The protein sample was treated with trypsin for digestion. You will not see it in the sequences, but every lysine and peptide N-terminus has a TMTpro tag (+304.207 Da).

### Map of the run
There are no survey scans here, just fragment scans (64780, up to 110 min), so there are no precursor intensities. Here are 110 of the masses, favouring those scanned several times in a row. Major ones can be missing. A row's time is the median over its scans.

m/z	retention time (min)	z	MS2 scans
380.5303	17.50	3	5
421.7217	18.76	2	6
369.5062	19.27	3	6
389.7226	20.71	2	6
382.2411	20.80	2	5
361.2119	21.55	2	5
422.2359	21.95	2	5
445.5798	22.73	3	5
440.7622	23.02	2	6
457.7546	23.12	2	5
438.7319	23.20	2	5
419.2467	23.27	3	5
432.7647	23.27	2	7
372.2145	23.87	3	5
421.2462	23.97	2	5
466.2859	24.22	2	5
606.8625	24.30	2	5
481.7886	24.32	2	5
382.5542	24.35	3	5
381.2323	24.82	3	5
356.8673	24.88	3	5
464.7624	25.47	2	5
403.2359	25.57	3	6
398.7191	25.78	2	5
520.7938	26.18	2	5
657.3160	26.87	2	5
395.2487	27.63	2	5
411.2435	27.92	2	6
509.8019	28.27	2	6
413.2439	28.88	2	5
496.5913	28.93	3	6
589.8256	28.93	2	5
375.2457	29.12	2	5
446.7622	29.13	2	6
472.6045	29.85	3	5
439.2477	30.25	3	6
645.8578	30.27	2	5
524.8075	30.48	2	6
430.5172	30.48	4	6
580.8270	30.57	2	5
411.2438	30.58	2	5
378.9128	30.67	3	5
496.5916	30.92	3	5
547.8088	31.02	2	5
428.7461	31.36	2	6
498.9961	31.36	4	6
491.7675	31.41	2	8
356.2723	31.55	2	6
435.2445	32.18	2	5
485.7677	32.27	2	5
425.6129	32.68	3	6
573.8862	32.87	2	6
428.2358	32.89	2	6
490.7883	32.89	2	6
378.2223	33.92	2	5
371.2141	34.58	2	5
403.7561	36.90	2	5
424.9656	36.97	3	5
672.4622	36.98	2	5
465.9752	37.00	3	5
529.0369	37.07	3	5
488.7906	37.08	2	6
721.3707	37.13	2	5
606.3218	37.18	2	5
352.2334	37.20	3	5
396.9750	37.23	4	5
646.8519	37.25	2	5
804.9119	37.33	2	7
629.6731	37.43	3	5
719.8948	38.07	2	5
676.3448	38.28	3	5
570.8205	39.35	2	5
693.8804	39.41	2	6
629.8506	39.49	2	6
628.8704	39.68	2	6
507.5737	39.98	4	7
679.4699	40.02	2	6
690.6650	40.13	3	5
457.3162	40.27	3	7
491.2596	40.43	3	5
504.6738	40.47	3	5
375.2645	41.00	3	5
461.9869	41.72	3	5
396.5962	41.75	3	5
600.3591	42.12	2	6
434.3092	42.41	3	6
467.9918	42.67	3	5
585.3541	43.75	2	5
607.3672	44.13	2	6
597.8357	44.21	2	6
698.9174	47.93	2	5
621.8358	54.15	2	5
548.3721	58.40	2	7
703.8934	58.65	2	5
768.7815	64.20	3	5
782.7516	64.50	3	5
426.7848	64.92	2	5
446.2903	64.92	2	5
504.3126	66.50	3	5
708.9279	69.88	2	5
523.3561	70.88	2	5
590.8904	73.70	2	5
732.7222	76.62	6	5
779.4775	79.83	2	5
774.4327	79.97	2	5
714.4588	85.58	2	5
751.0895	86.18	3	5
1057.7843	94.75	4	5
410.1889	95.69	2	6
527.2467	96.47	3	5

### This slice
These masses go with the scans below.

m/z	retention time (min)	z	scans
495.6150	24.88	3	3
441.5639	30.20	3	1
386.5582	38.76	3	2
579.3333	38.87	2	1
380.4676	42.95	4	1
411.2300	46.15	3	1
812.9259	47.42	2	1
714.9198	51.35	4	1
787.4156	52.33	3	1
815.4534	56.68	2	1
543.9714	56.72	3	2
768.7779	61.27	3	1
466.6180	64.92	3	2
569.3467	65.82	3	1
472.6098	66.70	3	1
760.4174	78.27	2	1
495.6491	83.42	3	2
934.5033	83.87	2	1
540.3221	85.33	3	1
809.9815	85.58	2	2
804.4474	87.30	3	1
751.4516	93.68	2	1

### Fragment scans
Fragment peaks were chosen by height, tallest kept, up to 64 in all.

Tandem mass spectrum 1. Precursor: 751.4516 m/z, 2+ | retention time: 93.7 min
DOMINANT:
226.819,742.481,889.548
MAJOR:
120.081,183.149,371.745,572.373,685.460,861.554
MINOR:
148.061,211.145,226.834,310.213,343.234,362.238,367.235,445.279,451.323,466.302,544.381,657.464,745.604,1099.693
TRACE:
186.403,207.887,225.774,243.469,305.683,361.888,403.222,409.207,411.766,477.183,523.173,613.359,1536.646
Annotation: 148.061 -> y1 +E | 403.222 -> y4 +VGV | 613.359 -> y6 +PI | 362.238 -> b1 +G | 572.373 -> b3 +PL | 685.460 -> b4 +I | 742.481 -> b5 +G | 889.548 -> b6 +F | 1099.693 -> b8 +PI | 544.381 -> a3 | 657.464 -> a4 | 861.554 -> a6 | 183.149 -> PL-CO internal | 211.145 -> PL internal | 310.213 -> PIV internal | 367.235 -> PIVG internal | 466.302 -> PIVGV internal | 120.081 -> imm(F)
Peptide call: GPLIGFPIVGVE
Assignment confidence: 99%

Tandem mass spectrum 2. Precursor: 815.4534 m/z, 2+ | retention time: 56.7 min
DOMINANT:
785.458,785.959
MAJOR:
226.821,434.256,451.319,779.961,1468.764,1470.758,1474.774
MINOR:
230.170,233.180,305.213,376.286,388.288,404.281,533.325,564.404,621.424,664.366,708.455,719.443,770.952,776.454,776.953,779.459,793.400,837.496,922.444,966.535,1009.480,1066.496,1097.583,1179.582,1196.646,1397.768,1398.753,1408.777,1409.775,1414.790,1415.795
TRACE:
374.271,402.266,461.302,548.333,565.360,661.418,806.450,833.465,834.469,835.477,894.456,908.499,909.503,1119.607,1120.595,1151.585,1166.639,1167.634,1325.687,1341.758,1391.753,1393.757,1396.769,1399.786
Annotation: 451.319 -> y1 +K | 564.404 -> y2 +I | 621.424 -> y3 +G | 708.455 -> y4 +S | 837.496 -> y5 +E | 966.535 -> y6 +E | 1097.583 -> y7 +M | 1196.646 -> y8 +V | 434.256 -> b1 +E | 533.325 -> b2 +V | 664.366 -> b3 +M | 793.400 -> b4 +E | 922.444 -> b5 +E | 1009.480 -> b6 +S | 1066.496 -> b7 +G | 1179.582 -> b8 +I | 894.456 -> a5 | 1151.585 -> a8 | 806.450 -> p-H2O++ | 305.213 -> intact tag
Peptide call: EVMEESGIK
Assignment confidence: 99%

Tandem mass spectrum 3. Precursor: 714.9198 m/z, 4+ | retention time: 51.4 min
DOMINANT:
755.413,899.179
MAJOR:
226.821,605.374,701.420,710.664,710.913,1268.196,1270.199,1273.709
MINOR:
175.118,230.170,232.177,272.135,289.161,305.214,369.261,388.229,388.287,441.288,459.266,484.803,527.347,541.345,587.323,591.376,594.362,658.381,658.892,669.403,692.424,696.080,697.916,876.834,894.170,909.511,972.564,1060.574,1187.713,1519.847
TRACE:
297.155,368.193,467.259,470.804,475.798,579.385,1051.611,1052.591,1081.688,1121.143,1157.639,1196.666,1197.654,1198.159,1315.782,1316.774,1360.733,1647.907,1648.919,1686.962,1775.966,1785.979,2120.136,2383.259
Annotation: 175.118 -> y1 +R | 289.161 -> y2 +N | 388.229 -> y3 +V | 459.266 -> y4 +A | 587.323 -> y5 +Q | 755.413 -> y7 +PA | 1187.713 -> y8 +K | 594.362 -> y8++ | 1315.782 -> y9 +Q | 1519.847 -> y11 +GF | 1647.907 -> y12 +Q | 1775.966 -> y13 +Q | 2120.136 -> y17 | 1060.574 -> y17++ | 369.261 -> b1++ +K | 441.288 -> b3++ +GS | 484.803 -> b4++ +S | 1081.688 -> b5 +L | 541.345 -> b5++ | 605.374 -> b6++ +Q | 669.403 -> b7++ +Q | 697.916 -> b8++ +G | 701.420 -> b11+++ +FQK | 272.135 -> y2-NH3 | 475.798 -> b4-H2O++ | 710.664 -> p-NH3++++ | 297.155 -> PAQ internal | 368.193 -> PAQA internal | 467.259 -> PAQAV internal | 305.214 -> intact tag | 710.913 -> p-NH3++++ M+1 | 1648.919 -> y12 M+1
Peptide call: KGSSLQQGFQKPAQAVNR
Assignment confidence: 99%

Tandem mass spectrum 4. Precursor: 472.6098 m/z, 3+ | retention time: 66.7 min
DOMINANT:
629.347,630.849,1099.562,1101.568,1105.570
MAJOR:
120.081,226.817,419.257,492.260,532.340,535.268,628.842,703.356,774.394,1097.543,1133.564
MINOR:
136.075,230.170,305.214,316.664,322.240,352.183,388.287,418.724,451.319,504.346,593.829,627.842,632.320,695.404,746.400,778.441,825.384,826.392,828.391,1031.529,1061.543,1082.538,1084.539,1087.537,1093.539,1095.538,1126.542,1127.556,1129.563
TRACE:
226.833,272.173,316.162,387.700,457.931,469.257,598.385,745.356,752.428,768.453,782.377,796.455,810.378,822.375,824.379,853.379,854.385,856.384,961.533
Annotation: no assignments
Peptide call: no reliable match

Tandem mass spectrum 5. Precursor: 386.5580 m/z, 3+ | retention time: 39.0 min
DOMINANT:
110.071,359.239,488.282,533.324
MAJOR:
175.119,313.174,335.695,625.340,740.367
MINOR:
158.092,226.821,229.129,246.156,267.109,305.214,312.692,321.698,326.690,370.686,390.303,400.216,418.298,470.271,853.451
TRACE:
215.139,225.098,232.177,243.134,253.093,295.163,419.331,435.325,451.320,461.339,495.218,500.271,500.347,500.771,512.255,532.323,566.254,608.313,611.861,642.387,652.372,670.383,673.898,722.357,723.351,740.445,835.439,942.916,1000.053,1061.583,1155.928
Annotation: 175.119 -> y1 +R | 246.156 -> y2 +A | 359.239 -> y3 +I | 488.282 -> y4 +E | 625.340 -> y5 +H | 313.174 -> y5++ | 740.367 -> y6 +D | 370.686 -> y6++ | 418.298 -> b1 +L | 533.324 -> b2 +D | 670.383 -> b3 +H | 335.695 -> b3++ | 400.216 -> b4++ +E | 158.092 -> y1-NH3 | 229.129 -> y2-NH3 | 470.271 -> y4-H2O | 608.313 -> y5-NH3 | 722.357 -> y6-H2O | 652.372 -> b3-H2O | 326.690 -> b3-H2O++ | 390.303 -> a1 | 642.387 -> a3 | 215.139 -> EI-CO internal | 225.098 -> DH-CO internal | 243.134 -> EI internal | 253.093 -> DH internal | 267.109 -> HE internal | 495.218 -> DHEI internal | 110.071 -> imm(H) | 305.214 -> intact tag
Peptide call: LDHEIAR
Assignment confidence: 99%

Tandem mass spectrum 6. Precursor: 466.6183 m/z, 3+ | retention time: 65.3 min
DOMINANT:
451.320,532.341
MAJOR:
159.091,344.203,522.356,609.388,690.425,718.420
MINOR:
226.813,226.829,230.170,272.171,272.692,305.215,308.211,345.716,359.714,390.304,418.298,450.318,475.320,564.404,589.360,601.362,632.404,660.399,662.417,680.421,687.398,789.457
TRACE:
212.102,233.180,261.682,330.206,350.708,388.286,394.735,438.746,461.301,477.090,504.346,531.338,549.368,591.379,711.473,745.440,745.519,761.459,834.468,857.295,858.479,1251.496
Annotation: 451.320 -> y1 +K | 522.356 -> y2 +A | 261.682 -> y2++ | 609.388 -> y3 +S | 680.421 -> y4 +A | 418.298 -> b1 +L | 475.320 -> b2 +G | 532.341 -> b3 +G | 718.420 -> b4 +W | 789.457 -> b5 +A | 591.379 -> y3-H2O | 662.417 -> y4-H2O | 858.479 -> b6-H2O | 390.304 -> a1 | 504.346 -> a3 | 690.425 -> a4 | 761.459 -> a5 | 159.091 -> imm(W) | 305.215 -> intact tag
Peptide call: LGGWASAK
Assignment confidence: 99%

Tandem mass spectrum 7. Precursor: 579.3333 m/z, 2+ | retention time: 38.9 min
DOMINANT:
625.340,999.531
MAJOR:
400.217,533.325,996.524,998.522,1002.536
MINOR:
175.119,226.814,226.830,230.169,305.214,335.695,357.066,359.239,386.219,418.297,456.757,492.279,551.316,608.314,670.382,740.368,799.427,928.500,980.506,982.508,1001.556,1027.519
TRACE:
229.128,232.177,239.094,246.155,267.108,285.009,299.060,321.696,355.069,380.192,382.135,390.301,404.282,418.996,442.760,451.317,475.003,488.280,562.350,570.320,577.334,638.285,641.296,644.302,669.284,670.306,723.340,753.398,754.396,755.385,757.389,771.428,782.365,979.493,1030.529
The same neutral mass as scan 5, at another charge and at about the same time. Recurring here: that scan's b3, b4++, y1, y2, y3, y4, y5 and y6.
Annotation: 175.119 -> y1 +R | 246.155 -> y2 +A | 359.239 -> y3 +I | 488.280 -> y4 +E | 625.340 -> y5 +H | 740.368 -> y6 +D | 418.297 -> b1 +L | 533.325 -> b2 +D | 670.382 -> b3 +H | 799.427 -> b4 +E | 400.217 -> b4++ | 456.757 -> b5++ +I | 492.279 -> b6++ +A | 229.128 -> y2-NH3 | 608.314 -> y5-NH3 | 723.340 -> y6-NH3 | 390.301 -> a1 | 771.428 -> a4 | 267.108 -> HE internal | 380.192 -> HEI internal | 382.135 -> DHE internal | 305.214 -> intact tag
Peptide call: LDHEIAR
Assignment confidence: 99%

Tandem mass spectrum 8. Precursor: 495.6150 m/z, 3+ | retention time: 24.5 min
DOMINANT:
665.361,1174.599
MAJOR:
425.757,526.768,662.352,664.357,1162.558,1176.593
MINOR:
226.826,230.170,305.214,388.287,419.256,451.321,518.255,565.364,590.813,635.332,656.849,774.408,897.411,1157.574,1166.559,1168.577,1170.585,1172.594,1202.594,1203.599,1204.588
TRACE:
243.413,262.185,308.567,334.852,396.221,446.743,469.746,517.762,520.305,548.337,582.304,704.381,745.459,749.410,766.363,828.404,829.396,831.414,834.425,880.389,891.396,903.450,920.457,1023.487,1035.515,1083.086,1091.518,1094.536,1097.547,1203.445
Annotation: 451.321 -> y1 +K | 565.364 -> y2 +N | 425.757 -> y4++ +RE | 419.256 -> b1 +N | 520.305 -> b2 +T | 635.332 -> b3 +D | 396.221 -> b4++ +R | 517.762 -> b6++ +EN | 548.337 -> y2-NH3 | 774.408 -> b4-NH3 | 903.450 -> b5-NH3 | 305.214 -> intact tag
Peptide call: NTDRENK
Assignment confidence: 90%

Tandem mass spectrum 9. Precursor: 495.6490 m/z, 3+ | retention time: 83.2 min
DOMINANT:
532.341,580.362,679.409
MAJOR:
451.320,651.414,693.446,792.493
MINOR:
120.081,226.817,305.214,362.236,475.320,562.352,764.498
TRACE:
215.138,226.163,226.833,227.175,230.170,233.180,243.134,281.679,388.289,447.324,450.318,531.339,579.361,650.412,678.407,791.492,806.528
Annotation: 451.320 -> y1 +K | 226.163 -> y1++ | 580.362 -> y2 +E | 693.446 -> y3 +I | 806.528 -> y4 +L | 562.352 -> y7++ +IGF | 362.236 -> b1 +G | 475.320 -> b2 +I | 532.341 -> b3 +G | 679.409 -> b4 +F | 792.493 -> b5 +L | 281.679 -> y2-H2O++ | 447.324 -> a2 | 651.414 -> a4 | 764.498 -> a5 | 215.138 -> IE-CO internal | 227.175 -> LI internal | 243.134 -> IE internal | 120.081 -> imm(F) | 305.214 -> intact tag
Peptide call: GIGFLIEK
Assignment confidence: 99%

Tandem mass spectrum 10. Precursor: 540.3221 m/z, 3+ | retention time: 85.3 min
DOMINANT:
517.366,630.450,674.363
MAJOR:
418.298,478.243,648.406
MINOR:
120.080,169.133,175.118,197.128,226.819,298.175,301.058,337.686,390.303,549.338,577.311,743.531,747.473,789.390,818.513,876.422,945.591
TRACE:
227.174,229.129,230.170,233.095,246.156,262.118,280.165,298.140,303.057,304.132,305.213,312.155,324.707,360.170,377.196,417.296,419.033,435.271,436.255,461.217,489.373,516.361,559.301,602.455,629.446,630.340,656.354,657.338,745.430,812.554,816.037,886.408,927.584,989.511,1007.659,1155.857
Annotation: 175.118 -> y1 +R | 246.156 -> y2 +A | 377.196 -> y3 +M | 478.243 -> y4 +T | 577.311 -> y5 +V | 674.363 -> y6 +P | 337.686 -> y6++ | 789.390 -> y7 +D | 876.422 -> y8 +S | 989.511 -> y9 +L | 418.298 -> b1 +L | 517.366 -> b2 +V | 630.450 -> b3 +L | 743.531 -> b4 +L | 945.591 -> b6 +SD | 229.129 -> y2-NH3 | 360.170 -> y3-NH3 | 461.217 -> y4-NH3 | 559.301 -> y5-H2O | 656.354 -> y6-H2O | 657.338 -> y6-NH3 | 812.554 -> b5-H2O | 927.584 -> b6-H2O | 390.303 -> a1 | 489.373 -> a2 | 602.455 -> a3 | 169.133 -> PV-CO internal | 197.128 -> PV internal | 227.174 -> LL internal | 233.095 -> TM internal | 280.165 -> PVT-H2O internal | 298.175 -> PVT internal | 304.132 -> TMA internal | 312.155 -> DPV internal | 305.213 -> intact tag
Peptide call: LVLLSDPVTMAR
Assignment confidence: 99%

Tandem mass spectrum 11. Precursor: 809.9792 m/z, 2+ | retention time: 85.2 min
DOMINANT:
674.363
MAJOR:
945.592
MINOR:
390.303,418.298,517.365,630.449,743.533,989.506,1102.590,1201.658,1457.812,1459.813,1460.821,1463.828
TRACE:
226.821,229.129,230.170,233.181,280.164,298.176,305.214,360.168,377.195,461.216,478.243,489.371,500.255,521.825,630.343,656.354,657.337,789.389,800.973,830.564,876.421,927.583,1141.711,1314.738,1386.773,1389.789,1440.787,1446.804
The same neutral mass as scan 10, in a different charge state and at about the same time. Recurring here: scan 10's b4, b6, y3, y4, y6, y7, y8 and y9.
Annotation: 377.195 -> y3 +MAR | 478.243 -> y4 +T | 674.363 -> y6 +PV | 789.389 -> y7 +D | 876.421 -> y8 +S | 989.506 -> y9 +L | 1102.590 -> y10 +L | 1201.658 -> y11 +V | 418.298 -> b1 +L | 517.365 -> b2 +V | 630.449 -> b3 +L | 743.533 -> b4 +L | 830.564 -> b5 +S | 945.592 -> b6 +D | 1141.711 -> b8 +PV | 229.129 -> y2-NH3 | 360.168 -> y3-NH3 | 461.216 -> y4-NH3 | 656.354 -> y6-H2O | 657.337 -> y6-NH3 | 927.583 -> b6-H2O | 390.303 -> a1 | 489.371 -> a2 | 800.973 -> p-H2O++ | 280.164 -> PVT-H2O internal | 298.176 -> PVT internal | 500.255 -> PVTMA internal | 305.214 -> intact tag
Peptide call: LVLLSDPVTMAR
Assignment confidence: 99%

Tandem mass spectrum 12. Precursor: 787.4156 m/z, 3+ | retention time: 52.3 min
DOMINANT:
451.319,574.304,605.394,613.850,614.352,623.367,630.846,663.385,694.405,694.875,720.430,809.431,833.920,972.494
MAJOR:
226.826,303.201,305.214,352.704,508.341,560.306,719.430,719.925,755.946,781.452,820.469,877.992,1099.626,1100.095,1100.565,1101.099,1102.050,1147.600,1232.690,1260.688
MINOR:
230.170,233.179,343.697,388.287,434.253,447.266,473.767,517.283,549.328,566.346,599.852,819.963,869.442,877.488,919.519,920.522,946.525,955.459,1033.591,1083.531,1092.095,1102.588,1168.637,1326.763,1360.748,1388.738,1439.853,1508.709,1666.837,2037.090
Annotation: 451.319 -> y1 +K | 566.346 -> y2 +D | 623.367 -> y3 +G | 694.405 -> y4 +A | 809.431 -> y5 +D | 972.494 -> y6 +Y | 352.704 -> b3++ +RQD | 946.525 -> b5 +IE | 473.767 -> b5++ | 517.283 -> b6++ +S | 1147.600 -> b7 +N | 574.304 -> b7++ | 1260.688 -> b8 +L | 630.846 -> b8++ | 1388.738 -> b9 +Q | 694.875 -> b9++ | 1666.837 -> b11 +YD | 833.920 -> b11++ | 869.442 -> b12++ +A | 955.459 -> b14++ +GD | 1083.531 -> y7-NH3 | 343.697 -> b3-H2O++ | 1232.690 -> a8 | 1360.748 -> a9 | 305.214 -> intact tag
Peptide call: RQDIESNLQYDAGDK
Assignment confidence: 99%

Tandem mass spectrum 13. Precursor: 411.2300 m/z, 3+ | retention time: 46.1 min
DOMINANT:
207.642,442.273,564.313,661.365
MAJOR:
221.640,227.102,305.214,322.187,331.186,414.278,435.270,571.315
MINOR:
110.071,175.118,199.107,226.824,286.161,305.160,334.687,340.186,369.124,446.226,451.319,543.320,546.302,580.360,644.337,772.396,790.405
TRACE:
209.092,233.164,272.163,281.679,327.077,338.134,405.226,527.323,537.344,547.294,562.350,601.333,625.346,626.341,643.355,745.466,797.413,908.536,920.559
Annotation: 175.118 -> y1 +R | 322.187 -> y2 +F | 435.270 -> y3 +I | 564.313 -> y4 +E | 661.365 -> y5 +P | 331.186 -> y5++ | 790.405 -> y6 +E | 442.273 -> b1 +H | 221.640 -> b1++ | 571.315 -> b2 +E | 286.161 -> b2++ | 334.687 -> b3++ +P | 797.413 -> b4 +E | 305.160 -> y2-NH3 | 546.302 -> y4-H2O | 643.355 -> y5-H2O | 644.337 -> y5-NH3 | 772.396 -> y6-H2O | 414.278 -> a1 | 543.320 -> a2 | 405.226 -> p-H2O+++ | 199.107 -> EP-CO internal | 209.092 -> EP-H2O internal | 227.102 -> EP internal | 340.186 -> PEI internal | 110.071 -> imm(H) | 305.214 -> intact tag
Peptide call: HEPEIFR
Assignment confidence: 99%

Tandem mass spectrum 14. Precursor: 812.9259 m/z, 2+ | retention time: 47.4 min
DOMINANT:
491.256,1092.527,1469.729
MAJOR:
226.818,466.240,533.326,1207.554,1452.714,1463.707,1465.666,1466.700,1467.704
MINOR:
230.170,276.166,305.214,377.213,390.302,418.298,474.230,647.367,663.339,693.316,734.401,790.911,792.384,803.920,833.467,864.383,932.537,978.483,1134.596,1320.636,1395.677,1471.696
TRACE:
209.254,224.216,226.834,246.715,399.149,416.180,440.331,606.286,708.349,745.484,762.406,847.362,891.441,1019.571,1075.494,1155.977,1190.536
Annotation: 276.166 -> y2 +TR | 377.213 -> y3 +T | 491.256 -> y4 +N | 606.286 -> y5 +D | 693.316 -> y6 +S | 792.384 -> y7 +V | 978.483 -> y9 +SV | 1092.527 -> y10 +N | 1207.554 -> y11 +D | 418.298 -> b1 +L | 533.326 -> b2 +D | 647.367 -> b3 +N | 734.401 -> b4 +S | 833.467 -> b5 +V | 932.537 -> b6 +V | 1019.571 -> b7 +S | 1134.596 -> b8 +D | 474.230 -> y4-NH3 | 1075.494 -> y10-NH3 | 1190.536 -> y11-NH3 | 390.302 -> a1 | 803.920 -> p-H2O++ | 416.180 -> DNSV internal | 305.214 -> intact tag
Peptide call: LDNSVVSDNTTR
Assignment confidence: 99%

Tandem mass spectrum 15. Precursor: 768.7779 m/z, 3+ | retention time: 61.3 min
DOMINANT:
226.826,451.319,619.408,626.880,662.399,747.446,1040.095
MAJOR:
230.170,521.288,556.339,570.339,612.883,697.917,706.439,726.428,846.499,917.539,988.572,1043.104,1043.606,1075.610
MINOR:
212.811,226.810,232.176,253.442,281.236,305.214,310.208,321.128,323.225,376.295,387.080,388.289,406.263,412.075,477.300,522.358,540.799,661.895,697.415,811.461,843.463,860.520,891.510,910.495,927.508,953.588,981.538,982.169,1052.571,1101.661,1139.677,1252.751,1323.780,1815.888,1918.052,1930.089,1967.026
Annotation: 451.319 -> y1 +K | 522.358 -> y2 +A | 619.408 -> y3 +P | 310.208 -> y3++ | 706.439 -> y4 +S | 910.495 -> y6 +GM[Oxidation] | 981.538 -> y7 +A | 1052.571 -> y8 +A | 406.263 -> b1 +T | 521.288 -> b2 +D | 953.588 -> b3 +K | 477.300 -> b3++ | 1139.677 -> b4 +W | 570.339 -> b4++ | 1252.751 -> b5 +L | 626.880 -> b5++ | 1323.780 -> b6 +A | 662.399 -> b6++ | 697.917 -> b7++ +A | 726.428 -> b8++ +G | 843.463 -> b10++ +M[Oxidation]S | 927.508 -> b12++ +PA | 846.499 -> y6-CH4SO | 917.539 -> y7-CH4SO | 988.572 -> y8-CH4SO | 1101.661 -> y9-CH4SO | 747.446 -> p-CH4SO+++ | 305.214 -> intact tag
Peptide call: TDKWLAAGM[Oxidation]SPAK
Assignment confidence: 99%

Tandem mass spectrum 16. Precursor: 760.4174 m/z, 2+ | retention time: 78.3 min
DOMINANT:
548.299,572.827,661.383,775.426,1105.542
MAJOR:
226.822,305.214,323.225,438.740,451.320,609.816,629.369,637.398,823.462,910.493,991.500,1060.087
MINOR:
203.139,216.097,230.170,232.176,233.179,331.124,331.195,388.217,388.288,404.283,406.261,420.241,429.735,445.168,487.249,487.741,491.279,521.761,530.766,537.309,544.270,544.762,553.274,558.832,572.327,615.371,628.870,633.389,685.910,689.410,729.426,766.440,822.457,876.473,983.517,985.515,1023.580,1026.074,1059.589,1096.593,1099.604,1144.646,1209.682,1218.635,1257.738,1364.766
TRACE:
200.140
Annotation: 203.139 -> y2 +AL | 420.241 -> b1 +D | 491.279 -> b2 +A | 548.299 -> b3 +G | 661.383 -> b4 +I | 775.426 -> b5 +N | 876.473 -> b6 +T | 991.500 -> b7 +D | 1105.542 -> b8 +N | 1218.635 -> b9 +I | 633.389 -> a4 | 331.124 -> NTD internal | 445.168 -> NTDN internal | 305.214 -> intact tag
Peptide call: DAGINTDNIVAL
Assignment confidence: 99%

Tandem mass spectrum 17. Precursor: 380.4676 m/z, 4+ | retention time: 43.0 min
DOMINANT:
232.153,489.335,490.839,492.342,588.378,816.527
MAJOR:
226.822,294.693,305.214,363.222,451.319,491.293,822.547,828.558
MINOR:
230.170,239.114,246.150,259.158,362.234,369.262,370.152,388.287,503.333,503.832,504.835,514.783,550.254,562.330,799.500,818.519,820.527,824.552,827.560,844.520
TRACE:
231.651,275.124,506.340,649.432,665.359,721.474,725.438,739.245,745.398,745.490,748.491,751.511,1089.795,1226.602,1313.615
Annotation: 451.319 -> y1 +K | 588.378 -> y2 +H | 294.693 -> y2++ | 725.438 -> y3 +H | 363.222 -> y3++ | 514.783 -> y6++ +AMT | 491.293 -> b1 +W | 562.330 -> b2 +A | 370.152 -> MTH internal | 305.214 -> intact tag
Peptide call: WAMTHHK
Assignment confidence: 99%

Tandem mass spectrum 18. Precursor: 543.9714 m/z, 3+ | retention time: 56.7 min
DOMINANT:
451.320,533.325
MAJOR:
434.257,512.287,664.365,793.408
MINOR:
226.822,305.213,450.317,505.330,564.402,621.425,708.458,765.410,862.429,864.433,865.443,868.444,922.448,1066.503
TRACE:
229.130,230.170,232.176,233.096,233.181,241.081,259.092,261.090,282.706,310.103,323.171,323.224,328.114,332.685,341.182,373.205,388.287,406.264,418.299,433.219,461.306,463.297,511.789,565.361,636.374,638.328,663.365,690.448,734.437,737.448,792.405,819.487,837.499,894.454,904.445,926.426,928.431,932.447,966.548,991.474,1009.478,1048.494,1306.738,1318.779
The same neutral mass as scan 2, in a different charge state and at about the same time. The peaks in common include that scan's b6, b7, y1, y2, y3, y4, y5 and y6.
Annotation: 451.320 -> y1 +K | 564.402 -> y2 +I | 282.706 -> y2++ | 621.425 -> y3 +G | 708.458 -> y4 +S | 837.499 -> y5 +E | 966.548 -> y6 +E | 434.257 -> b1 +E | 533.325 -> b2 +V | 664.365 -> b3 +M | 793.408 -> b4 +E | 922.448 -> b5 +E | 1009.478 -> b6 +S | 1066.503 -> b7 +G | 690.448 -> y4-H2O | 819.487 -> y5-H2O | 904.445 -> b5-H2O | 991.474 -> b6-H2O | 1048.494 -> b7-H2O | 406.264 -> a1 | 505.330 -> a2 | 636.374 -> a3 | 765.410 -> a4 | 894.454 -> a5 | 233.096 -> ME-CO internal | 241.081 -> EE-H2O internal | 259.092 -> EE internal | 261.090 -> ME internal | 305.213 -> intact tag
Peptide call: EVMEESGIK
Assignment confidence: 99%

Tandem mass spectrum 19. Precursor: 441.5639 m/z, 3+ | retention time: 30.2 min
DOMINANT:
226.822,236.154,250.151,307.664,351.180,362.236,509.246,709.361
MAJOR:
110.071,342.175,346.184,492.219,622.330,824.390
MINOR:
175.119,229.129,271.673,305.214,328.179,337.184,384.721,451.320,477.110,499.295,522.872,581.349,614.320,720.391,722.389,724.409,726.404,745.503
Annotation: 175.119 -> y1 +R | 346.184 -> y3 +GN | 509.246 -> y4 +Y | 622.330 -> y5 +L | 709.361 -> y6 +S | 824.390 -> y7 +D | 362.236 -> b1 +G | 499.295 -> b2 +H | 250.151 -> b2++ | 614.320 -> b3 +D | 307.664 -> b3++ | 351.180 -> b4++ +S | 492.219 -> y4-NH3 | 342.175 -> b4-H2O++ | 110.071 -> imm(H) | 305.214 -> intact tag
Peptide call: GHDSLYGNR
Assignment confidence: 99%

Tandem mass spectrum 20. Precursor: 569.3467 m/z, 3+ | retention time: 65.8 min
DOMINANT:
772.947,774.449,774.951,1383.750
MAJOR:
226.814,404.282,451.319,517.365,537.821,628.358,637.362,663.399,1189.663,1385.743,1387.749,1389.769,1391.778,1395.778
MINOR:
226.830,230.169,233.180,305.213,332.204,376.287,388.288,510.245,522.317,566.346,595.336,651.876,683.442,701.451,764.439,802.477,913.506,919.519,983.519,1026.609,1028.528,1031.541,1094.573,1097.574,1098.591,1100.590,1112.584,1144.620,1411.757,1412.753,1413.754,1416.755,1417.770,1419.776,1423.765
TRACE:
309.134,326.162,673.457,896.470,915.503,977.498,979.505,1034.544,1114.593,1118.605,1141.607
Annotation: 451.319 -> y1 +K | 566.346 -> y2 +D | 663.399 -> y3 +P | 332.204 -> y3++ | 1189.663 -> y7 | 595.336 -> y7++ | 651.876 -> y8++ +L | 404.282 -> b1 +V | 517.365 -> b2 +L | 701.451 -> b4 +PS | 522.317 -> b6++ +WR | 628.358 -> b8++ +PD | 802.477 -> y4-NH3 | 683.442 -> b4-H2O | 1026.609 -> b6-NH3 | 376.287 -> a1 | 673.457 -> a4 | 305.213 -> intact tag
Peptide call: VLPSWRPDK
Assignment confidence: 99%

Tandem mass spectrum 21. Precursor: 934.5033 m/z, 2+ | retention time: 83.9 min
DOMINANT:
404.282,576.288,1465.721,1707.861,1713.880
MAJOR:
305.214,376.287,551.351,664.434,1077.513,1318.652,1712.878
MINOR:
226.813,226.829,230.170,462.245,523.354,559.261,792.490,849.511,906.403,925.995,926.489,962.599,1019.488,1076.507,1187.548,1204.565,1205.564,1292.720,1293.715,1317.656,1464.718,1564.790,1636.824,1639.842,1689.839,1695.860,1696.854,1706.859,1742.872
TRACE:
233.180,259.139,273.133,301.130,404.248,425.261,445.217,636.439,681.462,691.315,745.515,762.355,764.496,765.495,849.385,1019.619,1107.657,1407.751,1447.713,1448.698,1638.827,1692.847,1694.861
Annotation: 462.245 -> y3 +WTR | 576.288 -> y4 +N | 691.315 -> y5 +D | 762.355 -> y6 +A | 849.385 -> y7 +S | 906.403 -> y8 +G | 1019.488 -> y9 +L | 1076.507 -> y10 +G | 1204.565 -> y11 +Q | 1317.656 -> y12 +L | 1464.718 -> y13 +F | 404.282 -> b1 +V | 551.351 -> b2 +F | 664.434 -> b3 +L | 792.490 -> b4 +Q | 849.511 -> b5 +G | 962.599 -> b6 +L | 1019.619 -> b7 +G | 1292.720 -> b10 +SAD | 259.139 -> y2-NH3 | 445.217 -> y3-NH3 | 559.261 -> y4-NH3 | 1187.548 -> y11-NH3 | 376.287 -> a1 | 523.354 -> a2 | 636.439 -> a3 | 764.496 -> a4 | 925.995 -> p-NH3++ | 273.133 -> NW-CO internal | 301.130 -> NW internal | 305.214 -> intact tag | 926.489 -> p-NH3++ M+1
Peptide call: VFLQGLGSADNWTR
Assignment confidence: 99%

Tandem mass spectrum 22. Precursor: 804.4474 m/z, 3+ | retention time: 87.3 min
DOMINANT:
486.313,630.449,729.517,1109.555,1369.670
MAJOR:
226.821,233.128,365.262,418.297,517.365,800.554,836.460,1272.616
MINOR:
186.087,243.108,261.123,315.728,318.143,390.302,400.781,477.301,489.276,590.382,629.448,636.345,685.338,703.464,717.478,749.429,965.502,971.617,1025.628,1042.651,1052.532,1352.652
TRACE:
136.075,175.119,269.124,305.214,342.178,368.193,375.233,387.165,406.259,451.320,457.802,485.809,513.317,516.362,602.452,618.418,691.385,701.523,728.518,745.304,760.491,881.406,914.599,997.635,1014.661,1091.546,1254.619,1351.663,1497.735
Annotation: 175.119 -> y1 +R | 375.233 -> y3 +SL | 489.276 -> y4 +N | 636.345 -> y5 +F | 749.429 -> y6 +L | 836.460 -> y7 +S | 965.502 -> y8 +E | 1052.532 -> y9 +S | 1109.555 -> y10 +G | 1272.616 -> y11 +Y | 1369.670 -> y12 +P | 685.338 -> y12++ | 1497.735 -> y14 +GA | 418.297 -> b1 +I | 517.365 -> b2 +V | 630.449 -> b3 +I | 729.517 -> b4 +V | 800.554 -> b5 +A | 914.599 -> b6 +N | 971.617 -> b7 +G | 1042.651 -> b8 +A | 1091.546 -> y10-H2O | 1254.619 -> y11-H2O | 1351.663 -> y12-H2O | 1352.652 -> y12-NH3 | 1025.628 -> b8-NH3 | 390.302 -> a1 | 602.452 -> a3 | 701.523 -> a4 | 1014.661 -> a8 | 186.087 -> AN internal | 233.128 -> PY-CO internal | 243.108 -> ANG internal | 261.123 -> PY internal | 318.143 -> PYG internal | 342.178 -> VANG internal | 136.075 -> imm(Y) | 305.214 -> intact tag
Peptide call: IVIVANGAPYGSESLFNSLR
Assignment confidence: 99%

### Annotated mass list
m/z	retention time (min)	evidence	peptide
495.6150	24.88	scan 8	NTDRENK
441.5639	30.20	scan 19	GHDSLYGNR
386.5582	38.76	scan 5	LDHEIAR
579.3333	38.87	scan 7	LDHEIAR
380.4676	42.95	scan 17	WAMTHHK
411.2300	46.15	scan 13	HEPEIFR
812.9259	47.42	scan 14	LDNSVVSDNTTR
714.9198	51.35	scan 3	KGSSLQQGFQKPAQAVNR
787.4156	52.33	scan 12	RQDIESNLQYDAGDK
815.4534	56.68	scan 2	EVMEESGIK
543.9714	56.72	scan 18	EVMEESGIK
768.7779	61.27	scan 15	TDKWLAAGM[Oxidation]SPAK
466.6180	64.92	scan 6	LGGWASAK
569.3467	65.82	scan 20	VLPSWRPDK
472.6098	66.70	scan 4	not assigned
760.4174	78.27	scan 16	DAGINTDNIVAL
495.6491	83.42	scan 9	GIGFLIEK
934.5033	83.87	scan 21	VFLQGLGSADNWTR
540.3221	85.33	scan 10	LVLLSDPVTMAR
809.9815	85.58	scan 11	LVLLSDPVTMAR
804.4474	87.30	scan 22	IVIVANGAPYGSESLFNSLR
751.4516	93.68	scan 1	GPLIGFPIVGVE